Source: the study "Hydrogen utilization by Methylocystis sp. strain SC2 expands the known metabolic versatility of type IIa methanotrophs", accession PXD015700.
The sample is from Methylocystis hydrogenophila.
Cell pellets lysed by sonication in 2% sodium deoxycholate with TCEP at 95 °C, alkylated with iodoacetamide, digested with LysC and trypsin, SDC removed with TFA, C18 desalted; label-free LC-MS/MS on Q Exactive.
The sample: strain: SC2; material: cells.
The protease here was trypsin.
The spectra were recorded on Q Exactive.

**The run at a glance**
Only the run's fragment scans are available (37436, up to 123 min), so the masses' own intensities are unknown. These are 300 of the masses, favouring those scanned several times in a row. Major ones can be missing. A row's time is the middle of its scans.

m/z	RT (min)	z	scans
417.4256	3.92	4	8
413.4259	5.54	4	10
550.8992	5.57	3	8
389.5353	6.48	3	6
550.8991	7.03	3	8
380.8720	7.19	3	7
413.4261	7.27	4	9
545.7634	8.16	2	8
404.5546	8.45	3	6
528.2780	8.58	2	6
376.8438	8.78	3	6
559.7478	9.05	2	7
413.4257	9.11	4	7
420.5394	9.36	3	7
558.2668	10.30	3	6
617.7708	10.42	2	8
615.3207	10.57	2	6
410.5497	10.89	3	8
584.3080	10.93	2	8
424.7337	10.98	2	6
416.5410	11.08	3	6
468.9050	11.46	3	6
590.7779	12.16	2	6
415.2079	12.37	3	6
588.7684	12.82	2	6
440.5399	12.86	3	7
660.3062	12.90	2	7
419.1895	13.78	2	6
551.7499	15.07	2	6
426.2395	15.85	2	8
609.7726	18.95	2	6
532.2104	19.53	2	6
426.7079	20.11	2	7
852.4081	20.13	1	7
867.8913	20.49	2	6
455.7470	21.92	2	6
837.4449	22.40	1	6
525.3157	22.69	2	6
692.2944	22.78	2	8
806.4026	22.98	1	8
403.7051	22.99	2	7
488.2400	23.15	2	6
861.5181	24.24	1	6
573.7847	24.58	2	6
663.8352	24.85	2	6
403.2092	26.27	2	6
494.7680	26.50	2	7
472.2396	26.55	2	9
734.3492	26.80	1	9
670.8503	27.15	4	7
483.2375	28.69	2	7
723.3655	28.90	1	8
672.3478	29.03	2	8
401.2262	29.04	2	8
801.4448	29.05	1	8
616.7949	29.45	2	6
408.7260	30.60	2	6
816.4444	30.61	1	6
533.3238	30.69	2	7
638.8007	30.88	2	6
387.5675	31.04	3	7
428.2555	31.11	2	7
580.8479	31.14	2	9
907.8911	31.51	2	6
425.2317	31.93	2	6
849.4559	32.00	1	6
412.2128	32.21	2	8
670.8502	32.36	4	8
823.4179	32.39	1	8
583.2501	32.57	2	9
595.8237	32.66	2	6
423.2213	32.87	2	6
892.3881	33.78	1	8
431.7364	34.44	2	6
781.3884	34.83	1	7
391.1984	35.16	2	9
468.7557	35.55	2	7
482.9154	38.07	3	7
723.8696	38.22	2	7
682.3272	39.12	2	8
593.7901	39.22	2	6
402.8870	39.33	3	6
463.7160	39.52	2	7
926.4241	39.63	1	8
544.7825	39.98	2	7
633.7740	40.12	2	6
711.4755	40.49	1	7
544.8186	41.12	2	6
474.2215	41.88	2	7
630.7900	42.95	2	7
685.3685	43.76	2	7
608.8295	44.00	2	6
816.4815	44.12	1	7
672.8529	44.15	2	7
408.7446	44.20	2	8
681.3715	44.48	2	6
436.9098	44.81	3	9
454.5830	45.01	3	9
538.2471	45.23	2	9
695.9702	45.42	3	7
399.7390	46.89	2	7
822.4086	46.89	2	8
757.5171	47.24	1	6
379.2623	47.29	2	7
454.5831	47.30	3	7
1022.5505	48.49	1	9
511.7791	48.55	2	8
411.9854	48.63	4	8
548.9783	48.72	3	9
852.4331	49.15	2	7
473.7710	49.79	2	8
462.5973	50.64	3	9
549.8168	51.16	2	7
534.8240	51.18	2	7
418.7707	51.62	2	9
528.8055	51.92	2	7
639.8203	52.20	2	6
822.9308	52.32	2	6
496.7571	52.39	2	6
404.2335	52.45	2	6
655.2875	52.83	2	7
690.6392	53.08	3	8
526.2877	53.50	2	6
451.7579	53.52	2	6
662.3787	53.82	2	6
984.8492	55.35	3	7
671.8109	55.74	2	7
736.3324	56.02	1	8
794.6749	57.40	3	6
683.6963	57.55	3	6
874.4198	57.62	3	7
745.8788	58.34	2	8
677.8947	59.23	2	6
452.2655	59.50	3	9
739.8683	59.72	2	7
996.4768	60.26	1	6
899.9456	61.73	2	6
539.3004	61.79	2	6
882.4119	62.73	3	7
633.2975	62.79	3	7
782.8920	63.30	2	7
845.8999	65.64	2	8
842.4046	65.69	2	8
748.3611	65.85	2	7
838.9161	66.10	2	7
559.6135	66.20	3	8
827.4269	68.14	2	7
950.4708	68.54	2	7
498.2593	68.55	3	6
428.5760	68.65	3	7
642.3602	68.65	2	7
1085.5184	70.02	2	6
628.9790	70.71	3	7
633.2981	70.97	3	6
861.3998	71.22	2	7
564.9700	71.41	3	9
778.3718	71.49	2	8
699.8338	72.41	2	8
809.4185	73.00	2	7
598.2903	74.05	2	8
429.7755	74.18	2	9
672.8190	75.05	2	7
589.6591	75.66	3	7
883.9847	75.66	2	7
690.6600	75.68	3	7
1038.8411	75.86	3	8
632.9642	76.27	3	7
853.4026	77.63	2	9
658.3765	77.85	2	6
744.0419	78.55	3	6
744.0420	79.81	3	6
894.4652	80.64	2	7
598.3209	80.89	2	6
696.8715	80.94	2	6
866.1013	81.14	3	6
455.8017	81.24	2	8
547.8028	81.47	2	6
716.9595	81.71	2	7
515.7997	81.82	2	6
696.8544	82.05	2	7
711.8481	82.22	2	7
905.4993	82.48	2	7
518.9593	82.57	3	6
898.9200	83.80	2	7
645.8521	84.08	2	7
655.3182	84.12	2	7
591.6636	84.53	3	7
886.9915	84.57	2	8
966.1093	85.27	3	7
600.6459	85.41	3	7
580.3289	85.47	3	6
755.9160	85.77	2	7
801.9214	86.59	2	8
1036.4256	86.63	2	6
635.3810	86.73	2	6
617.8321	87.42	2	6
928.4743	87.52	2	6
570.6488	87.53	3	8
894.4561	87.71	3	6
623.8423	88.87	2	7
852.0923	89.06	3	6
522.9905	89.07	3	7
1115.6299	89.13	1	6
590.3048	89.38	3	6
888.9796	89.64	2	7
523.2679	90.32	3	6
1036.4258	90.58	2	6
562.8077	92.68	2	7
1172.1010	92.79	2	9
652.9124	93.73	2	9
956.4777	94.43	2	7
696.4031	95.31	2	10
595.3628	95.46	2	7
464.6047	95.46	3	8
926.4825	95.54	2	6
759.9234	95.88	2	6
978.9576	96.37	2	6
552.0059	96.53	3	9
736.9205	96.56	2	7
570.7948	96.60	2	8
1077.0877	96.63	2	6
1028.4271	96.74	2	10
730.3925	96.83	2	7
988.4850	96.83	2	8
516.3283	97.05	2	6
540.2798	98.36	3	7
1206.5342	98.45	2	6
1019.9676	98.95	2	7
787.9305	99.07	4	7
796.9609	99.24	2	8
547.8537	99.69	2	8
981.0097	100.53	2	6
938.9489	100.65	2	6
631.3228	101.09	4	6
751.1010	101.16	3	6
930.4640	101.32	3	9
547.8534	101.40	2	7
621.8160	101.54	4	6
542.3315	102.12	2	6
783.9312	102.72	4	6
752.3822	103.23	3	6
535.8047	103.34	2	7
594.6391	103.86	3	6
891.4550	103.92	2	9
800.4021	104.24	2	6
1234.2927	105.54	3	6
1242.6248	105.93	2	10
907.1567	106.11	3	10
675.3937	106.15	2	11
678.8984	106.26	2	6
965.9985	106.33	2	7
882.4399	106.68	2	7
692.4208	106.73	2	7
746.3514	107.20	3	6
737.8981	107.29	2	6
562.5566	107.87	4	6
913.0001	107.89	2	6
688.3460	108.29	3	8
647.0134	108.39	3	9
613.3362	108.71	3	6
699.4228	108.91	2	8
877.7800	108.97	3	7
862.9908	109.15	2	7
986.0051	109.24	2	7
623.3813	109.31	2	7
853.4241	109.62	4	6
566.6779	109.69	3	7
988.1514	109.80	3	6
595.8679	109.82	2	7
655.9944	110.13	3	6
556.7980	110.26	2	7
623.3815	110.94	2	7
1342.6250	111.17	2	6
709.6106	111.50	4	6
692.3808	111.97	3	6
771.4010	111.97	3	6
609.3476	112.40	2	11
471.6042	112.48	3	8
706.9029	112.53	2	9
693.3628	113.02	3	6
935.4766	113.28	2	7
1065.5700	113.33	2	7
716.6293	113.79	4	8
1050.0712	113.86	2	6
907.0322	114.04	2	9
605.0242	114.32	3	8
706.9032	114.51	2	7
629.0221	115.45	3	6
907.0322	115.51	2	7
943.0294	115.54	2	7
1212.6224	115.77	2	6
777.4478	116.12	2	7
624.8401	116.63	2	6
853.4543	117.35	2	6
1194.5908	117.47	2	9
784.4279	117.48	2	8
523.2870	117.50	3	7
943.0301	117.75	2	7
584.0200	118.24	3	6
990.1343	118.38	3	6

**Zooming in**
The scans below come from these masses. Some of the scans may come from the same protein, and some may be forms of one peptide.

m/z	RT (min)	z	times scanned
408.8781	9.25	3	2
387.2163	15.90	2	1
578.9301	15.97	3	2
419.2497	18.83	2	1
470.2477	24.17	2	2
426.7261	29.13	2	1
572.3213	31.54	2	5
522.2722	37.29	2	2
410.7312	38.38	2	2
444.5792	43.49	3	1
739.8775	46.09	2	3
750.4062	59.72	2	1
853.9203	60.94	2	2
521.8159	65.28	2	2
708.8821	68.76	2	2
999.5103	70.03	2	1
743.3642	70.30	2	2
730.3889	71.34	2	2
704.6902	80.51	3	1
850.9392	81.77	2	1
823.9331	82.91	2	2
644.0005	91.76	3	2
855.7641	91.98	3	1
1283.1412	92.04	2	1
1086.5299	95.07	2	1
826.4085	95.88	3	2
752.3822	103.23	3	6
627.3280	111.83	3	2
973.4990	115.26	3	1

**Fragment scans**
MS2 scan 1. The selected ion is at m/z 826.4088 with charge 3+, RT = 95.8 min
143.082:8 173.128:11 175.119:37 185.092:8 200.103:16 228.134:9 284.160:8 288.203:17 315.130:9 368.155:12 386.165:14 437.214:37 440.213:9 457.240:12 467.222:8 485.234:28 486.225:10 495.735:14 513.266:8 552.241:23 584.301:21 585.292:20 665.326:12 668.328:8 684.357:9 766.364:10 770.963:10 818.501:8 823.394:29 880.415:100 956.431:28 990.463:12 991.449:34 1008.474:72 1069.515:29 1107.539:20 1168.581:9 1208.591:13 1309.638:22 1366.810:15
Best candidate: AAGADVVGAEDLVTTVQGGTIDFDR
Conf.: 0.99
Peaks accounted for: 880.415 -> y8, 1008.474 -> y9, 437.214 -> y3, 175.119 -> y1, 991.449 -> y9-NH3, 823.394 -> y7, 1069.515 -> b12, 956.431 -> b11, 485.234 -> b6, 552.241 -> y4, 1309.638 -> y12, 584.301 -> b7, 1107.539 -> y10, 200.103 -> b3, 386.165 -> b5, 495.735 -> y9-H2O++, 1208.591 -> y11, 990.463 -> y9-H2O, 665.326 -> y5, 457.240 -> a6, 368.155 -> b5-H2O, 1168.581 -> b13, 315.130 -> AGAD internal, 228.134 -> VQ internal, 143.082 -> b2, 467.222 -> b6-H2O

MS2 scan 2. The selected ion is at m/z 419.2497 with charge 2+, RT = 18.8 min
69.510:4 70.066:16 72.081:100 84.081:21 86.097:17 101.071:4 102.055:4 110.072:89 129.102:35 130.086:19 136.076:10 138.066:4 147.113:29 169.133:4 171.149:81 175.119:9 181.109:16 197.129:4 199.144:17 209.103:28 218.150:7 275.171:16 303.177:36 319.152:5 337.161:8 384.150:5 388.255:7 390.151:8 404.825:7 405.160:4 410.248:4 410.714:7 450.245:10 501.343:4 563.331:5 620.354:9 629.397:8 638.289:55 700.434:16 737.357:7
Best candidate: HAQLLGAK
Conf.: 0.60
Next best: HAQILGAK, 0.35
Peaks accounted for under the best match: 110.072 -> Imm-H, 129.102 -> y1-H2O, 147.113 -> y1, 209.103 -> b2, 84.081 -> Imm-K-NH3, 130.086 -> y1-NH3, 86.097 -> Imm-L/I, 275.171 -> y3, 700.434 -> y7, 181.109 -> a2, 450.245 -> b4, 620.354 -> b6, 629.397 -> y6, 337.161 -> b3, 388.255 -> y4, 218.150 -> y2, 563.331 -> b5, 319.152 -> b3-H2O, 501.343 -> y5, 410.248 -> parent-H2O++, 101.071 -> Imm-Q

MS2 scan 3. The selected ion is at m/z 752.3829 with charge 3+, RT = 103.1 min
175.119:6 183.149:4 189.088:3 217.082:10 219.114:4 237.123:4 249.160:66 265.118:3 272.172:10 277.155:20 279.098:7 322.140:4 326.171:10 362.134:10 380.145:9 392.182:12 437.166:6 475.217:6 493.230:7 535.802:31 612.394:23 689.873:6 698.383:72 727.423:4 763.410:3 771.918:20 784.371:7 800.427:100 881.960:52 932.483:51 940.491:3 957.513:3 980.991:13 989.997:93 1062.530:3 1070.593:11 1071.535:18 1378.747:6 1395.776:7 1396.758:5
Best candidate: LYDTYGFPLDLTEDALRPR
Conf.: 0.99
Peaks accounted for: 800.427 -> y14++, 989.997 -> y17++, 698.383 -> y12++, 249.160 -> a2, 881.960 -> y15++, 932.483 -> y16++, 535.802 -> y9++, 612.394 -> y5, 277.155 -> b2, 771.918 -> y13++, 1071.535 -> y18++, 980.991 -> y17-H2O++, 392.182 -> b3, 1070.593 -> y9, 326.171 -> PLD internal, 362.134 -> YDT-H2O internal, 272.172 -> y2, 217.082 -> DT internal, 380.145 -> YDT internal, 493.230 -> b4, 279.098 -> YD internal, 689.873 -> y12-NH3++, 437.166 -> DTYG internal, 175.119 -> y1, 475.217 -> b4-H2O, 237.123 -> TY-CO internal, 727.423 -> y6, 322.140 -> TYG internal, 1062.530 -> y18-H2O++, 265.118 -> TY internal, 957.513 -> y8, 763.410 -> y13-NH3++, 189.088 -> DT-CO internal, 940.491 -> y8-NH3

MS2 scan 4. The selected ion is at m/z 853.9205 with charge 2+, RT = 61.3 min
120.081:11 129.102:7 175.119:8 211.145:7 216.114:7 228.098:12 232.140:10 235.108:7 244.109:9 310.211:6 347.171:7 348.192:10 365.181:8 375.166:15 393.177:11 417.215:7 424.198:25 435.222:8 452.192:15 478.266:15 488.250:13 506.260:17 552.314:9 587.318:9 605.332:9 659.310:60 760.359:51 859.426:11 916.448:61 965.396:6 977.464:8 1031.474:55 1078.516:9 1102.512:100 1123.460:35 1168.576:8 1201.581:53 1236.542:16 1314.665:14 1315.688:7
Best candidate: ASSFLVADGVTPSNEGR
Conf.: 0.99
Peaks accounted for: 1102.512 -> y11, 916.448 -> y9, 659.310 -> y6, 1031.474 -> y10, 1201.581 -> y12, 760.359 -> y7, 506.260 -> b5, 375.166 -> b4-H2O, 478.266 -> a5, 1314.665 -> y13, 488.250 -> b5-H2O, 228.098 -> b3-H2O, 393.177 -> b4, 859.426 -> y8, 120.081 -> Imm-F, 348.192 -> SFL internal, 232.140 -> y2, 587.318 -> b6-H2O, 605.332 -> b6, 175.119 -> y1, 435.222 -> SSFL internal, 365.181 -> a4, 235.108 -> SF internal

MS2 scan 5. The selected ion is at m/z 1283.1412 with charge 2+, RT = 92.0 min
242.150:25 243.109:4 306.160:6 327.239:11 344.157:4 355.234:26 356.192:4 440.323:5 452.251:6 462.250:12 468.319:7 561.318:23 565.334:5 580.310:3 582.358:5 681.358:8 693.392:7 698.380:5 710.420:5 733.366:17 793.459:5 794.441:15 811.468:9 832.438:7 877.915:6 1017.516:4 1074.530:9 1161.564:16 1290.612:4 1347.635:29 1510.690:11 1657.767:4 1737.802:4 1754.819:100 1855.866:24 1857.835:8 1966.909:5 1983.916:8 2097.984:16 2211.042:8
Best candidate: GALILNQTPFYGESGGQVGDVGVMR
Conf.: 0.99
Peaks accounted for: 1754.819 -> y17, 1347.635 -> y14, 355.234 -> b4, 242.150 -> b3, 1855.866 -> y18, 561.318 -> y5, 733.366 -> y7, 1161.564 -> y12, 2097.984 -> y20, 794.441 -> b8-NH3, 462.250 -> y4, 1510.690 -> y15, 327.239 -> a4, 811.468 -> b8, 1074.530 -> y11, 2211.042 -> y21, 1983.916 -> y19, 832.438 -> y8, 693.392 -> b7-NH3, 468.319 -> b5, 877.915 -> y17++, 306.160 -> y2, 565.334 -> b6-NH3, 1966.909 -> y19-NH3, 710.420 -> b7, 440.323 -> a5, 582.358 -> b6, 793.459 -> b8-H2O, 1657.767 -> y16, 243.109 -> NQ internal, 1290.612 -> y13, 344.157 -> NQT internal, 356.192 -> LNQ internal, 1017.516 -> y10, 1737.802 -> y17-NH3

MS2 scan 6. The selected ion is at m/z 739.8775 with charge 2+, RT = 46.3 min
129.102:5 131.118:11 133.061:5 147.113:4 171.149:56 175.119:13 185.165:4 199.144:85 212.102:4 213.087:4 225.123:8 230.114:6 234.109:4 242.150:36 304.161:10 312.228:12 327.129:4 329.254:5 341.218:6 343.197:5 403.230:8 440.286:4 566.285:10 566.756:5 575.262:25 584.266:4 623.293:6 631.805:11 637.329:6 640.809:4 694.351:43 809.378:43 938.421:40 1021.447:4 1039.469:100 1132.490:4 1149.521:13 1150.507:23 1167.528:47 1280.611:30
Best candidate: VVIQTEDGAYVER
Conf.: 0.99
Peaks accounted for: 1039.469 -> y9, 199.144 -> b2, 171.149 -> a2, 1167.528 -> y10, 694.351 -> y6, 809.378 -> y7, 938.421 -> y8, 242.150 -> IQ internal, 1280.611 -> y11, 575.262 -> y10-H2O++, 1150.507 -> y10-NH3, 175.119 -> y1, 1149.521 -> y10-H2O, 312.228 -> b3, 631.805 -> y11-H2O++, 304.161 -> y2, 403.230 -> y3, 637.329 -> y5, 230.114 -> QT internal, 341.218 -> VIQ internal, 343.197 -> IQT internal, 640.809 -> y11++, 212.102 -> QT-H2O internal, 440.286 -> b4, 584.266 -> y10++

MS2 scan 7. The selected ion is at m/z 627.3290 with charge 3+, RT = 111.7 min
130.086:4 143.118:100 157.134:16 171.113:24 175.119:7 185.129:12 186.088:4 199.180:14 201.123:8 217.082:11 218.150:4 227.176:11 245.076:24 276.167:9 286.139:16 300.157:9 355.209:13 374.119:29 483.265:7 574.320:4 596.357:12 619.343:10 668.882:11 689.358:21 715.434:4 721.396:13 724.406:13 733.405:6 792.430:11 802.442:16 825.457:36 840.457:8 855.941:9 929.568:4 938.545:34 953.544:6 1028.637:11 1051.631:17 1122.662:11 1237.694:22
Best candidate: GIDEEVDAILTQLQHAK
Conf.: 0.99
Peaks accounted for: 143.118 -> a2, 825.457 -> y7, 938.545 -> y8, 374.119 -> DEE internal, 171.113 -> b2, 245.076 -> DE internal, 1237.694 -> y11, 1051.631 -> y9, 286.139 -> b3, 157.134 -> AI-CO internal, 199.180 -> IL-CO internal, 724.406 -> y6, 355.209 -> y3, 596.357 -> y5, 185.129 -> AI internal, 217.082 -> DE-CO internal, 668.882 -> y12++, 227.176 -> IL internal, 1122.662 -> y10, 619.343 -> y11++, 300.157 -> DAI internal, 201.123 -> y2-NH3, 483.265 -> y4, 733.405 -> y13++, 130.086 -> y1-NH3, 218.150 -> y2

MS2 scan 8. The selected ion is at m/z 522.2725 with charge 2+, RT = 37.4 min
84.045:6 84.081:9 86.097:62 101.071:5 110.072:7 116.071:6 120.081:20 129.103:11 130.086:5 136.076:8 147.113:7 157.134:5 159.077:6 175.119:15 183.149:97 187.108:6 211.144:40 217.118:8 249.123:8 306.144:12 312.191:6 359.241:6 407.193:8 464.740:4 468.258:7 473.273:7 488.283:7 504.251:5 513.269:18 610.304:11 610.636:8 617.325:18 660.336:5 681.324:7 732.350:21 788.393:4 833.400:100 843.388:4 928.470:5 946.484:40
Best candidate: PLTDEELAR
Conf.: 0.99
Peaks accounted for: 833.400 -> y7, 183.149 -> a2, 86.097 -> Imm-L/I, 946.484 -> y8, 211.144 -> b2, 732.350 -> y6, 617.325 -> y5, 513.269 -> parent-H2O++, 175.119 -> y1, 488.283 -> y4, 84.045 -> Imm-E-H2O, 312.191 -> b3, 359.241 -> y3, 928.470 -> y8-H2O, 464.740 -> y8-H2O++

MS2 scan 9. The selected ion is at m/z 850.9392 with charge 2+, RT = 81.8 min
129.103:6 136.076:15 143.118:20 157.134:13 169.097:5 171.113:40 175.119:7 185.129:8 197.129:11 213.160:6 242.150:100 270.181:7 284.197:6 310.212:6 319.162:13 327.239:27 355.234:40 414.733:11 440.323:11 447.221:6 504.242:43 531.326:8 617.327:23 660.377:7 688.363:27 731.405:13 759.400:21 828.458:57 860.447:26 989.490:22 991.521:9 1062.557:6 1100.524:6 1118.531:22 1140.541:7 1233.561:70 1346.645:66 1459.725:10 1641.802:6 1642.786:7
Best candidate: GLAILDEETAALGQGDK
Conf.: 0.99
Peaks accounted for: 242.150 -> b3, 1233.561 -> y12, 1346.645 -> y13, 504.242 -> y5, 355.234 -> b4, 171.113 -> b2, 688.363 -> y7, 327.239 -> a4, 860.447 -> y9, 617.327 -> y6, 1118.531 -> y11, 989.490 -> y10, 759.400 -> y8, 143.118 -> a2, 319.162 -> y3, 157.134 -> LA-CO internal, 1459.725 -> y14, 185.129 -> LA internal, 447.221 -> y4, 1100.524 -> y11-H2O, 129.103 -> y1-H2O

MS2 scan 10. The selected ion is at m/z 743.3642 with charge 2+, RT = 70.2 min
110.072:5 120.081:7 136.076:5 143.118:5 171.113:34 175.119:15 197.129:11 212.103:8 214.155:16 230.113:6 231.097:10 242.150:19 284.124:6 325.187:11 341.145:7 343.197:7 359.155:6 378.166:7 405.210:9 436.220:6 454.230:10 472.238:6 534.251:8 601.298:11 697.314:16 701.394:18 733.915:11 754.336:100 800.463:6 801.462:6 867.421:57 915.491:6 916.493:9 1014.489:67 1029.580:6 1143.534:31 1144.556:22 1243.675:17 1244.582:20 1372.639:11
Best candidate: LGATEFLGYETER
Conf.: 0.99
Peaks accounted for: 754.336 -> y6, 1014.489 -> y8, 867.421 -> y7, 171.113 -> b2, 1143.534 -> y9, 1244.582 -> y10, 242.150 -> b3, 214.155 -> a3, 697.314 -> y5, 175.119 -> y1, 325.187 -> b4-H2O, 601.298 -> b6-H2O, 1372.639 -> y12, 454.230 -> b5-H2O, 231.097 -> TE internal, 405.210 -> y3, 534.251 -> y4, 212.103 -> GAT-H2O internal, 120.081 -> Imm-F, 378.166 -> TEF internal, 343.197 -> b4, 230.113 -> GAT internal, 359.155 -> GATE internal, 472.238 -> b5, 136.076 -> Imm-Y, 143.118 -> a2

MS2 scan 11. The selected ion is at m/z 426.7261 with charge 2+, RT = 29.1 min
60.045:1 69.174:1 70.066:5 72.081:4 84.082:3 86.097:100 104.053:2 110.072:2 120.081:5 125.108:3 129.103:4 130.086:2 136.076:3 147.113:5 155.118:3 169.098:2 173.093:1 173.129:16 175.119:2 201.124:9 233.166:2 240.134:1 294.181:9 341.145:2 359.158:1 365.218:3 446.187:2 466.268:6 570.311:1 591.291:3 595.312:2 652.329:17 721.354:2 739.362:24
Best candidate: LSGETAFK
Conf.: 0.99
Peaks accounted for: 86.097 -> Imm-L/I, 739.362 -> y7, 652.329 -> y6, 173.129 -> a2, 294.181 -> y2, 201.124 -> b2, 466.268 -> y4, 147.113 -> y1, 120.081 -> Imm-F, 129.103 -> y1-H2O, 365.218 -> y3, 84.082 -> Imm-K-NH3, 130.086 -> y1-NH3, 721.354 -> y7-H2O, 595.312 -> y5, 240.134 -> b3-H2O, 60.045 -> Imm-S, 359.158 -> GETA internal, 173.093 -> TA internal

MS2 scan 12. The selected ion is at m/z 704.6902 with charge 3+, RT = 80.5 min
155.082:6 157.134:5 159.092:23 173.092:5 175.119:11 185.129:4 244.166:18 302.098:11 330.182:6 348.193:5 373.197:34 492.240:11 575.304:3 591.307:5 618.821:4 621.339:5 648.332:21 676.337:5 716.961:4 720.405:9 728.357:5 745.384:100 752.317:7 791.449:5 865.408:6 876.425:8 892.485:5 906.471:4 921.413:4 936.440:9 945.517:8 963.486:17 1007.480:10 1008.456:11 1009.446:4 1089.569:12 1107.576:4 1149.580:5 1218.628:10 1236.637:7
Best candidate: LGALEHVATAWSMPGVSTER
Conf.: 0.99
Peaks accounted for: 745.384 -> y7, 373.197 -> y7++, 159.092 -> Imm-W, 648.332 -> y6, 175.119 -> y1, 492.240 -> y4, 1218.628 -> b12-H2O, 720.405 -> b7, 945.517 -> b10-H2O, 876.425 -> y8, 1236.637 -> b12, 155.082 -> PG internal, 173.092 -> AT internal, 591.307 -> y5, 892.485 -> b9, 791.449 -> b8, 728.357 -> y7-NH3, 621.339 -> b6, 157.134 -> AL-CO internal, 185.129 -> AL internal, 618.821 -> b12++, 575.304 -> b11++

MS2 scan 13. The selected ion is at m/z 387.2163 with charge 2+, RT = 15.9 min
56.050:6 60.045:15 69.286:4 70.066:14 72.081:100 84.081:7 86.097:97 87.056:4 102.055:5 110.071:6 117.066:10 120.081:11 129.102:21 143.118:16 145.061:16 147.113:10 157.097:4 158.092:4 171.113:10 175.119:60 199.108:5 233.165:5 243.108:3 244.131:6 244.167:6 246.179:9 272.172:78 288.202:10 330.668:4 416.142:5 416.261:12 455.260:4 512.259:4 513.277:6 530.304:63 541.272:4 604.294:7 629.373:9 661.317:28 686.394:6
Best candidate: SGVNQIR
Conf.: 0.99
Peaks accounted for: 72.081 -> Imm-V, 86.097 -> Imm-L/I, 530.304 -> y4, 175.119 -> y1, 129.102 -> GV-CO internal, 145.061 -> b2, 60.045 -> a1, 416.261 -> y3, 288.202 -> y2, 117.066 -> a2, 629.373 -> y5, 686.394 -> y6, 513.277 -> y4-NH3, 244.131 -> b3, 157.097 -> GV internal, 455.260 -> VNQI internal, 87.056 -> Imm-N, 158.092 -> y1-NH3, 243.108 -> NQ internal

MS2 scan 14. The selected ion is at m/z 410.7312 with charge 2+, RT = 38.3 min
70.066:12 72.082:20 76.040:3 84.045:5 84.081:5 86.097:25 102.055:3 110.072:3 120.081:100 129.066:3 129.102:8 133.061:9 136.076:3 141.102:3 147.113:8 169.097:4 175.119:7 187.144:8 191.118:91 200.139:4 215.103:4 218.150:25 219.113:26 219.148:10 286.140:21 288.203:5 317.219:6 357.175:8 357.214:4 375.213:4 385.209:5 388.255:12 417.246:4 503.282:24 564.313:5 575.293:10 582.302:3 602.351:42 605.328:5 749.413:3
Best candidate: AFVDAVAK
Conf.: 0.99
Peaks accounted for: 120.081 -> Imm-F, 191.118 -> a2, 602.351 -> y6, 219.113 -> b2, 218.150 -> y2, 503.282 -> y5, 286.140 -> VDA internal, 72.082 -> Imm-V, 388.255 -> y4, 357.175 -> DAVA internal, 129.102 -> y1-H2O, 147.113 -> y1, 317.219 -> y3, 84.081 -> Imm-K-NH3, 385.209 -> VDAV internal, 215.103 -> VD internal, 375.213 -> y7++, 200.139 -> y2-H2O, 749.413 -> y7

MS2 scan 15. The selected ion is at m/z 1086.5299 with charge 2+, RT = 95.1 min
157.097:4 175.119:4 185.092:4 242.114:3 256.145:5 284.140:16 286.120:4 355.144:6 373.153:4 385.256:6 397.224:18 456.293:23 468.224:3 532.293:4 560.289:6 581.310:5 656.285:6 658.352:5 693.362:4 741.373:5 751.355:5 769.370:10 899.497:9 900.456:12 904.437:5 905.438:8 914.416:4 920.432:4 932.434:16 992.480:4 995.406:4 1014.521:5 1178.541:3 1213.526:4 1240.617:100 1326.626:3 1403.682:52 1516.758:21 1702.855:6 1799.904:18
Best candidate: MGPSPWLYPEDQLSDAPLR
Conf.: 0.90
Peaks accounted for: 1240.617 -> y11, 1403.682 -> y12, 456.293 -> y4, 1516.758 -> y13, 397.224 -> PWL internal, 1799.904 -> y15, 284.140 -> PW internal, 932.434 -> b8, 900.456 -> y15++, 769.370 -> b7, 899.497 -> y8, 385.256 -> y3, 560.289 -> PWLY internal, 355.144 -> b4-H2O, 1702.855 -> y14, 656.285 -> b6, 256.145 -> PW-CO internal, 741.373 -> a7, 751.355 -> b7-H2O, 658.352 -> y6, 1014.521 -> y9, 904.437 -> a8, 581.310 -> PSPWL internal, 914.416 -> b8-H2O, 175.119 -> y1, 157.097 -> PS-CO internal, 286.120 -> b3, 373.153 -> b4, 185.092 -> PS internal, 242.114 -> GPS internal, 468.224 -> PSPW internal

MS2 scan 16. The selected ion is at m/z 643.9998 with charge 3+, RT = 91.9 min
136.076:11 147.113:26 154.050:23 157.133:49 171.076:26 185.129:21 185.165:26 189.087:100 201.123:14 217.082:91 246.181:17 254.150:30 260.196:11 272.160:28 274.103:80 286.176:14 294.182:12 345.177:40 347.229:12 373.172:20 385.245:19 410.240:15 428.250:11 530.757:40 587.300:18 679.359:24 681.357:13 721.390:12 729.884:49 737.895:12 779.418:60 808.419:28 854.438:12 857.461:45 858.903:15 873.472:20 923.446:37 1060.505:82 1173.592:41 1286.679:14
Best candidate: SEGVVTAIIHDGGEAFSLK
Conf.: 0.99
Peaks accounted for: 189.087 -> a2, 217.082 -> b2, 1060.505 -> y10, 274.103 -> b3, 779.418 -> y15++, 729.884 -> y14++, 157.133 -> AI-CO internal, 857.461 -> y17++, 1173.592 -> y11, 530.757 -> y10++, 345.177 -> a4, 923.446 -> y9, 254.150 -> VTA-H2O internal, 808.419 -> y8, 272.160 -> VTA internal, 147.113 -> y1, 679.359 -> y13++, 185.129 -> AI internal, 373.172 -> b4, 385.245 -> VTAI internal, 587.300 -> y11++, 201.123 -> VT internal, 286.176 -> TAI internal, 1286.679 -> y12, 347.229 -> y3, 260.196 -> y2

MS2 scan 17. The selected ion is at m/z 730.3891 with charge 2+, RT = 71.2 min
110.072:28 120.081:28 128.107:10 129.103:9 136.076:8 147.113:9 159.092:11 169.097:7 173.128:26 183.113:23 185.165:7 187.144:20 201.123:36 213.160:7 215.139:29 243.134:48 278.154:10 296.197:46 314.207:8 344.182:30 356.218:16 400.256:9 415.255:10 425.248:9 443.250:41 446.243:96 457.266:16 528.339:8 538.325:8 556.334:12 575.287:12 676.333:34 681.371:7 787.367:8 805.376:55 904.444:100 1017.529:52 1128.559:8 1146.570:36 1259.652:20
Best candidate: VTLEIVETEPAMK
Conf.: 0.99
Peaks accounted for: 904.444 -> y8, 446.243 -> y4, 805.376 -> y7, 1017.529 -> y9, 243.134 -> LE internal, 296.197 -> b3-H2O, 443.250 -> b4, 1146.570 -> y10, 201.123 -> b2, 676.333 -> y6, 344.182 -> TLE internal, 215.139 -> TL internal, 173.128 -> a2, 183.113 -> b2-H2O, 187.144 -> TL-CO internal, 1259.652 -> y11, 457.266 -> TLEI internal, 356.218 -> LEI internal, 556.334 -> b5, 575.287 -> y5, 415.255 -> a4, 278.154 -> y2, 129.103 -> y1-H2O, 147.113 -> y1, 787.367 -> y7-H2O, 314.207 -> b3, 538.325 -> b5-H2O, 1128.559 -> y10-H2O, 528.339 -> a5, 213.160 -> IV internal, 169.097 -> PA internal, 185.165 -> IV-CO internal

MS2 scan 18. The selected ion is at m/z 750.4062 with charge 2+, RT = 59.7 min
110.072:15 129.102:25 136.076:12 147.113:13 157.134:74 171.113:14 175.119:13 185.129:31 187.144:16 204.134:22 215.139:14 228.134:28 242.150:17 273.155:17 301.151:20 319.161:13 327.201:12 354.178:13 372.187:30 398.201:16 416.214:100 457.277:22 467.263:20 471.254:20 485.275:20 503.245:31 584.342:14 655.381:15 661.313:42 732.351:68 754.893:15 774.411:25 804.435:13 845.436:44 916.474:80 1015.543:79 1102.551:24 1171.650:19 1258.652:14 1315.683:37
Best candidate: AIGSGVVAIASASPDGK
Conf.: 0.99
Peaks accounted for: 416.214 -> y4, 916.474 -> y10, 1015.543 -> y11, 157.134 -> a2, 732.351 -> y8, 845.436 -> y9, 661.313 -> y7, 1315.683 -> y15, 185.129 -> b2, 503.245 -> y5, 129.102 -> y1-H2O, 457.277 -> a6, 204.134 -> y2, 467.263 -> b6-H2O, 485.275 -> b6, 301.151 -> y3-H2O, 242.150 -> b3, 398.201 -> y4-H2O, 655.381 -> b8, 1258.652 -> y14, 584.342 -> b7, 171.113 -> IG internal, 147.113 -> y1, 319.161 -> y3, 327.201 -> GVVA internal

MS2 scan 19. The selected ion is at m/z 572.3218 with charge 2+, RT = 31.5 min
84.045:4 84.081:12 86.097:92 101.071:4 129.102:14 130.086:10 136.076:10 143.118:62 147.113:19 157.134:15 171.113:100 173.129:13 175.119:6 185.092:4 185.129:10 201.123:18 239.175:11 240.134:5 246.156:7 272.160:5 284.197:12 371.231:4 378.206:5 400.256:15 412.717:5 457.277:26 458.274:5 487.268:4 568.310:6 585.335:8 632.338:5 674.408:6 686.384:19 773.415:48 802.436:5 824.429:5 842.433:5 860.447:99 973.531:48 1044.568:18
Best candidate: VAISSTQGPGVK
Conf.: 0.50
Next best: VALSSTQGPGVK, 0.50
Peaks accounted for under the best match: 171.113 -> b2, 860.447 -> y9, 86.097 -> Imm-L/I, 143.118 -> a2, 973.531 -> y10, 773.415 -> y8, 457.277 -> y5, 147.113 -> y1, 686.384 -> y7, 201.123 -> IS internal, 1044.568 -> y11, 400.256 -> y4, 157.134 -> AI-CO internal, 129.102 -> y1-H2O, 173.129 -> IS-CO internal, 84.081 -> Imm-K-NH3, 284.197 -> b3, 185.129 -> AI internal, 130.086 -> y1-NH3, 585.335 -> y6, 568.310 -> y6-NH3, 842.433 -> y9-H2O, 272.160 -> AIS internal, 378.206 -> y8-H2O++, 84.045 -> Imm-Q-NH3, 487.268 -> y10++, 371.231 -> b4, 101.071 -> Imm-Q

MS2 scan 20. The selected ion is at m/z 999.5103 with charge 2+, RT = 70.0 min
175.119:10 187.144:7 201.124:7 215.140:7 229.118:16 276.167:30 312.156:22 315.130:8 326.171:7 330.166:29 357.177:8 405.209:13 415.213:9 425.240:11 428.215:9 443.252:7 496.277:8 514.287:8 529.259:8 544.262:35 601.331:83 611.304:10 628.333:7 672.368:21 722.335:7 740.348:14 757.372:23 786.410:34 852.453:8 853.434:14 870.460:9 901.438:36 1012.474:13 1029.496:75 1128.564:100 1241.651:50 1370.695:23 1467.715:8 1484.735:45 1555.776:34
Best candidate: VETLANEIVQDNAPVETR
Conf.: 0.99
Peaks accounted for: 1128.564 -> y10, 601.331 -> y5, 1029.496 -> y9, 1241.651 -> y11, 1484.735 -> y13, 901.438 -> y8, 786.410 -> y7, 1555.776 -> y14, 276.167 -> y2, 330.166 -> b3, 1370.695 -> y12, 757.372 -> b7, 312.156 -> b3-H2O, 672.368 -> y6, 229.118 -> b2, 740.348 -> b7-NH3, 853.434 -> b8-NH3, 405.209 -> y3, 1012.474 -> y9-NH3, 425.240 -> b4-H2O, 175.119 -> y1, 611.304 -> b6-NH3, 428.215 -> LANE internal, 870.460 -> b8, 315.130 -> ANE internal, 852.453 -> b8-H2O, 496.277 -> b5-H2O, 514.287 -> b5, 357.177 -> NEI internal, 1467.715 -> y13-NH3, 187.144 -> TL-CO internal, 215.140 -> TL internal, 326.171 -> PVE internal, 201.124 -> a2, 443.252 -> b4, 628.333 -> b6

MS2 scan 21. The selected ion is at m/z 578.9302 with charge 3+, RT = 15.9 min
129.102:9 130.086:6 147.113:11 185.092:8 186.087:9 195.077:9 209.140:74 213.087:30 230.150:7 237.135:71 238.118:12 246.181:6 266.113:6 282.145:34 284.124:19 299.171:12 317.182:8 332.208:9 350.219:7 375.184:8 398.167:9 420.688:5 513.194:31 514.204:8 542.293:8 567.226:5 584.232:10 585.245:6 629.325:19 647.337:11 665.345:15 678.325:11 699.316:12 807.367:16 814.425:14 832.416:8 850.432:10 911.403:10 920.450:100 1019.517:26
Best candidate: no confident match

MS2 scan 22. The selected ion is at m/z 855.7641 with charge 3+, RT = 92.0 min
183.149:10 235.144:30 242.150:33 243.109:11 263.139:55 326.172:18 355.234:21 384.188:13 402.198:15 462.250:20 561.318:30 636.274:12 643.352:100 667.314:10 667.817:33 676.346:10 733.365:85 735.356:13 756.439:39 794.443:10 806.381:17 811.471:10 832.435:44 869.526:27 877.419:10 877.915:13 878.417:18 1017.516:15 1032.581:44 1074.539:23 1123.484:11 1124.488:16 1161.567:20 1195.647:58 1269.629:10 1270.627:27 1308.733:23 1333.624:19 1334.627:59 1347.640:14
Same neutral mass as scan 5, at another charge and at about the same time. The peaks in common include scan 5's y5, y7, y8, y10, y11, y12, y14 and y17++.
Best candidate: GALILNQTPFYGESGGQVGDVGVMR
Conf.: 0.99
Peaks accounted for: 733.365 -> y7, 832.435 -> y8, 242.150 -> b3, 561.318 -> y5, 1074.539 -> y11, 355.234 -> b4, 1161.567 -> y12, 462.250 -> y4, 878.417 -> y17++ isotope, 1017.516 -> y10, 1347.640 -> y14, 877.915 -> y17++, 243.109 -> GGQ internal, 794.443 -> b8-NH3, 676.346 -> y6, 811.471 -> b8

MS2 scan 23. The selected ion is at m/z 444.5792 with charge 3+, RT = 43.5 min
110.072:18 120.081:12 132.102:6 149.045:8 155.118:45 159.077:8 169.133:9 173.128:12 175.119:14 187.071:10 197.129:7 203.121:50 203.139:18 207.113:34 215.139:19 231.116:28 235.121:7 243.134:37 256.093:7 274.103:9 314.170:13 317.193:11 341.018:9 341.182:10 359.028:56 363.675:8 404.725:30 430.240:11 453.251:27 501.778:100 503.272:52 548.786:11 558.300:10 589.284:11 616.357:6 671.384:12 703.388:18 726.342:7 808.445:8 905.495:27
Best candidate: VMVPPHIQPGTR
Conf.: 0.99
Peaks accounted for: 501.778 -> y9++, 203.121 -> a2, 207.113 -> y4-NH3++, 404.725 -> y7++, 231.116 -> b2, 453.251 -> y8++, 905.495 -> y8, 110.072 -> Imm-H, 175.119 -> y1, 671.384 -> y6, 430.240 -> y4, 558.300 -> y5, 169.133 -> VP-CO internal, 808.445 -> y7, 159.077 -> GT internal, 235.121 -> PH internal, 197.129 -> VP internal

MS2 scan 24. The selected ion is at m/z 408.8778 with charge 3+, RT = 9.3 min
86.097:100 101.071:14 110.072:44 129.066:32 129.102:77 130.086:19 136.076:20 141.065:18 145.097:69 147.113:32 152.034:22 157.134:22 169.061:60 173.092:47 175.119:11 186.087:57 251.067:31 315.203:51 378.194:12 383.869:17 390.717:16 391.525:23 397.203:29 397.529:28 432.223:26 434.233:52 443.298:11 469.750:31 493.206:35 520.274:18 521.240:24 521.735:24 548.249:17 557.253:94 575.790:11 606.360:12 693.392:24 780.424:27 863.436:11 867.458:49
Best candidate: GQTASSSYKPAK
Conf.: 0.99
Peaks accounted for: 129.102 -> y1-H2O, 169.061 -> b2-NH3, 186.087 -> b2, 434.233 -> y8++, 315.203 -> y3, 867.458 -> y8, 147.113 -> y1, 469.750 -> y9++, 780.424 -> y7, 693.392 -> y6, 136.076 -> Imm-Y, 130.086 -> y1-NH3, 520.274 -> y10++, 390.717 -> y7++, 101.071 -> Imm-Q, 606.360 -> y5, 575.790 -> y11-NH3++, 443.298 -> y4

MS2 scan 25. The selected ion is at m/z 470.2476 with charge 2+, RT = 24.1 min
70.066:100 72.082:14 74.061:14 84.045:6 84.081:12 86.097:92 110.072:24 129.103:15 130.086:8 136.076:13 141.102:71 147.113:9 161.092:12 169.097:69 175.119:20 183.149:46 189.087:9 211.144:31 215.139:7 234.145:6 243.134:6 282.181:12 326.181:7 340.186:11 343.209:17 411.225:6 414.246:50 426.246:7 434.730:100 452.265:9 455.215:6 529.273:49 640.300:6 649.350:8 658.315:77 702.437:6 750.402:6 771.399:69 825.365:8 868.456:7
Best candidate: no peptide assigned

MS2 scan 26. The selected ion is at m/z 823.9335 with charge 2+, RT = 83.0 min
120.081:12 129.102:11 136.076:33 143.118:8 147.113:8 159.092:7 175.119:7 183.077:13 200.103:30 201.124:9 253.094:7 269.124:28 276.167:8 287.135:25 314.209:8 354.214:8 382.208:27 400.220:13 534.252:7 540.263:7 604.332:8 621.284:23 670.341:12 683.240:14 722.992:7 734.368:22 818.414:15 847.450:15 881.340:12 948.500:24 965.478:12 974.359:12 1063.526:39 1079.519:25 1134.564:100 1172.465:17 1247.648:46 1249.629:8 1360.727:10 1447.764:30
Best candidate: AQSLIADTLLSEETR
Conf.: 0.99
Peaks accounted for: 1134.564 -> y10, 1247.648 -> y11, 1063.526 -> y9, 1447.764 -> y13, 200.103 -> b2, 269.124 -> b3-H2O, 382.208 -> b4-H2O, 287.135 -> b3, 948.500 -> y8, 621.284 -> y5, 734.368 -> y6, 847.450 -> y7, 400.220 -> b4, 183.077 -> b2-NH3, 1360.727 -> y12, 201.124 -> SL internal, 276.167 -> y2, 314.209 -> SLI internal, 534.252 -> y4, 175.119 -> y1

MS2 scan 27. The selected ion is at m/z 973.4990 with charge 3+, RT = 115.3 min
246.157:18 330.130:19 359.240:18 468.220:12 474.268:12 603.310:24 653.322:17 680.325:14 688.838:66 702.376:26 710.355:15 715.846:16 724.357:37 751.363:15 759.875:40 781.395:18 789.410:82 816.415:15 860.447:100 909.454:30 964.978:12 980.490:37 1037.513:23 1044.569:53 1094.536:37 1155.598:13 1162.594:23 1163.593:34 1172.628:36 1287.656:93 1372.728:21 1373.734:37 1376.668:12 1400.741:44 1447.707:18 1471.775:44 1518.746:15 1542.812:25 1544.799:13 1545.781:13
Best candidate: GGGGRPDLAQAGGPNAAAIDQALASVEDALR
Conf.: 0.99
Peaks accounted for: 860.447 -> y8, 1287.656 -> y12, 789.410 -> y7, 688.838 -> b16++, 1044.569 -> y10, 1400.741 -> y13, 1471.775 -> y14, 759.875 -> b18++, 1094.536 -> b13, 724.357 -> b17++, 980.490 -> b11, 1172.628 -> y11, 909.454 -> b10, 702.376 -> y6, 1542.812 -> y15, 603.310 -> y5, 1037.513 -> b12, 359.240 -> y3, 1447.707 -> b17, 781.395 -> b9, 653.322 -> b15++, 715.846 -> b17-NH3++, 1518.746 -> b18, 816.415 -> b19++, 710.355 -> b8, 751.363 -> b18-NH3++, 680.325 -> b16-NH3++, 1155.598 -> y11-NH3, 474.268 -> y4, 1376.668 -> b16

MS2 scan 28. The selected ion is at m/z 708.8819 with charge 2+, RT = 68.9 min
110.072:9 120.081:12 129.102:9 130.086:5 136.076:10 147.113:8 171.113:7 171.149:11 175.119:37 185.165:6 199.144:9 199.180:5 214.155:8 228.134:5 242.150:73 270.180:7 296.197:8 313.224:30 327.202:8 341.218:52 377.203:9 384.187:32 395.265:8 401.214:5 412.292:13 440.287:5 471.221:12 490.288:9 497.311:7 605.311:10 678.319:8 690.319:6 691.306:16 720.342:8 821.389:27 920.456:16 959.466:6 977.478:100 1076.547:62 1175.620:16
Best candidate: AGIVVGVTDDLTEK
Conf.: 0.99
Peaks accounted for: 977.478 -> y9, 242.150 -> b3, 1076.547 -> y10, 341.218 -> b4, 313.224 -> a4, 821.389 -> y7, 1175.620 -> y11, 920.456 -> y8, 412.292 -> a5, 171.149 -> VV-CO internal, 605.311 -> y5, 199.144 -> VV internal, 377.203 -> y3, 129.102 -> y1-H2O, 490.288 -> y4, 147.113 -> y1, 720.342 -> y6, 214.155 -> a3, 270.180 -> GIV internal, 497.311 -> b6, 171.113 -> GI internal, 959.466 -> y9-H2O, 440.287 -> b5, 130.086 -> y1-NH3

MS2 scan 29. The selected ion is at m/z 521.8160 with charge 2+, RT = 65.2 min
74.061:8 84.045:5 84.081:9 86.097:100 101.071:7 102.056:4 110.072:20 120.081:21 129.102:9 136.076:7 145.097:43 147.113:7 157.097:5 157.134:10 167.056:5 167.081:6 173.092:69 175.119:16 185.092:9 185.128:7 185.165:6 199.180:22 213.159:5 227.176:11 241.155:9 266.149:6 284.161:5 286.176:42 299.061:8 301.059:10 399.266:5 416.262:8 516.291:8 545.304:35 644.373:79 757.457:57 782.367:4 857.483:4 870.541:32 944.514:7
Best candidate: TALLVEQLR
Conf.: 0.99
Peaks accounted for: 86.097 -> Imm-L/I, 644.373 -> y5, 173.092 -> b2, 757.457 -> y6, 145.097 -> a2, 286.176 -> b3, 545.304 -> y4, 870.541 -> y7, 199.180 -> LL-CO internal, 175.119 -> y1, 227.176 -> LL internal, 157.134 -> AL-CO internal, 74.061 -> a1, 416.262 -> y3, 185.128 -> AL internal, 101.071 -> Imm-Q, 185.165 -> LV-CO internal, 84.045 -> Imm-E-H2O, 213.159 -> LV internal, 102.056 -> Imm-E

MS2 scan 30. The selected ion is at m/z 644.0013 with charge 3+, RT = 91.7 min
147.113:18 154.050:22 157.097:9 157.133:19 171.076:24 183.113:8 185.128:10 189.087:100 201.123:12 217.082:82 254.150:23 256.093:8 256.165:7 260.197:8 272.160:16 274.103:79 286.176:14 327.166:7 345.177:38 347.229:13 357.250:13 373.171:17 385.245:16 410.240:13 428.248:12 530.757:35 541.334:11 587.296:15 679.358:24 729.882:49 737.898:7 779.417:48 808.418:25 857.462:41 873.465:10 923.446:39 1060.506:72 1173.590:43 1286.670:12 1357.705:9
Same precursor as scan 16 and at about the same time. The peaks in common include that scan's y10++, y11, y11++, y12, y13++, y14++, y15++ and y17++.
Best candidate: SEGVVTAIIHDGGEAFSLK
Conf.: 0.99
Peaks accounted for: 189.087 -> a2, 217.082 -> b2, 274.103 -> b3, 1060.506 -> y10, 729.882 -> y14++, 779.417 -> y15++, 1173.590 -> y11, 857.462 -> y17++, 923.446 -> y9, 345.177 -> a4, 530.757 -> y10++, 808.418 -> y8, 679.358 -> y13++, 254.150 -> VTA-H2O internal, 157.133 -> AI-CO internal, 147.113 -> y1, 373.171 -> b4, 385.245 -> VTAI internal, 272.160 -> VTA internal, 587.296 -> y11++, 286.176 -> TAI internal, 347.229 -> y3, 201.123 -> VT internal, 1286.670 -> y12, 185.128 -> AI internal, 1357.705 -> y13, 157.097 -> GV internal, 256.093 -> b3-H2O, 183.113 -> VT-H2O internal, 260.197 -> y2, 256.165 -> GVV internal

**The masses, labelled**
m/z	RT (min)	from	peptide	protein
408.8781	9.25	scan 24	GQTASSSYKPAK	efp
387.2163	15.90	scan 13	SGVNQIR	alaS
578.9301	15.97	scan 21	not assigned	-
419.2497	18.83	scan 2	HAQLLGAK (I or L uncertain)	alaS
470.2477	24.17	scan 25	not assigned	-
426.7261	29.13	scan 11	LSGETAFK	alaS
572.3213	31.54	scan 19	VAISSTQGPGVK (I or L uncertain)	rplA
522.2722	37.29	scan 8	PLTDEELAR	alaS
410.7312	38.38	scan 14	AFVDAVAK	rplA
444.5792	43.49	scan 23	VMVPPHIQPGTR	efp
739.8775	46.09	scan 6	VVIQTEDGAYVER	efp
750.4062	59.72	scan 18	AIGSGVVAIASASPDGK	alaS
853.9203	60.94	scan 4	ASSFLVADGVTPSNEGR	alaS
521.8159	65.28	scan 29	TALLVEQLR	GDP-mannose pyrophosphatase (A0A3G8M354)
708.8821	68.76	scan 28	AGIVVGVTDDLTEK	alaS
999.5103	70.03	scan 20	VETLANEIVQDNAPVETR	alaS
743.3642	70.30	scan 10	LGATEFLGYETER	alaS
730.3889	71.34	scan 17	VTLEIVETEPAMK	a variant or close relative of efp
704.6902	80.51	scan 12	LGALEHVATAWSMPGVSTER	GDP-mannose pyrophosphatase (A0A3G8M354)
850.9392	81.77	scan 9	GLAILDEETAALGQGDK	alaS
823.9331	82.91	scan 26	AQSLIADTLLSEETR	alaS
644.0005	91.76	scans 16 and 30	SEGVVTAIIHDGGEAFSLK	alaS
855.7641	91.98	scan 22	GALILNQTPFYGESGGQVGDVGVMR	alaS
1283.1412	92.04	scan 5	GALILNQTPFYGESGGQVGDVGVMR	alaS
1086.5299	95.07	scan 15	MGPSPWLYPEDQLSDAPLR	era
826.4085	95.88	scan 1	AAGADVVGAEDLVTTVQGGTIDFDR	rplA
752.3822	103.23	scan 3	LYDTYGFPLDLTEDALRPR	alaS
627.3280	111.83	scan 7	GIDEEVDAILTQLQHAK	era
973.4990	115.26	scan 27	GGGGRPDLAQAGGPNAAAIDQALASVEDALR	alaS

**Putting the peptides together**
- Scans 1, 14 and 19: 3 peptides of Large ribosomal subunit protein uL1 (rplA, A0A3G8M7P3, Methylocystis rosea). These scans cover residues 89-113, 191-198 and 212-223 of its 234 residues.
- Scans 2, 3, 4, 5, 8, 9, 10, 11, 13, 16, 18, 20, 22, 26, 27, 28 and 30: 15 peptides of Alanine--tRNA ligase (alaS, A0A3G8M7W0, Methylocystis rosea). These scans cover residues 2-8, 282-298, 312-319, 344-358, 366-409, 452-483, 488-512, 603-629, 806-836 and 854-884 of its 890 residues.
- Scans 6, 17, 23 and 24: 4 peptides of Elongation factor P (efp, A0ABX6EFW0, Methylocystis rosea) or of its close relatives.
- Scans 7 and 15: 2 peptides of GTPase Era (era, A0ABX6ELK0, Methylocystis rosea). These scans cover residues 106-122 and 178-196 of its 308 residues.
- Scans 12 and 29: 2 peptides of GDP-mannose pyrophosphatase (EHO51_06425, A0A3G8M354, Methylocystis rosea). These scans cover residues 53-61 and 103-122 of its 189 residues.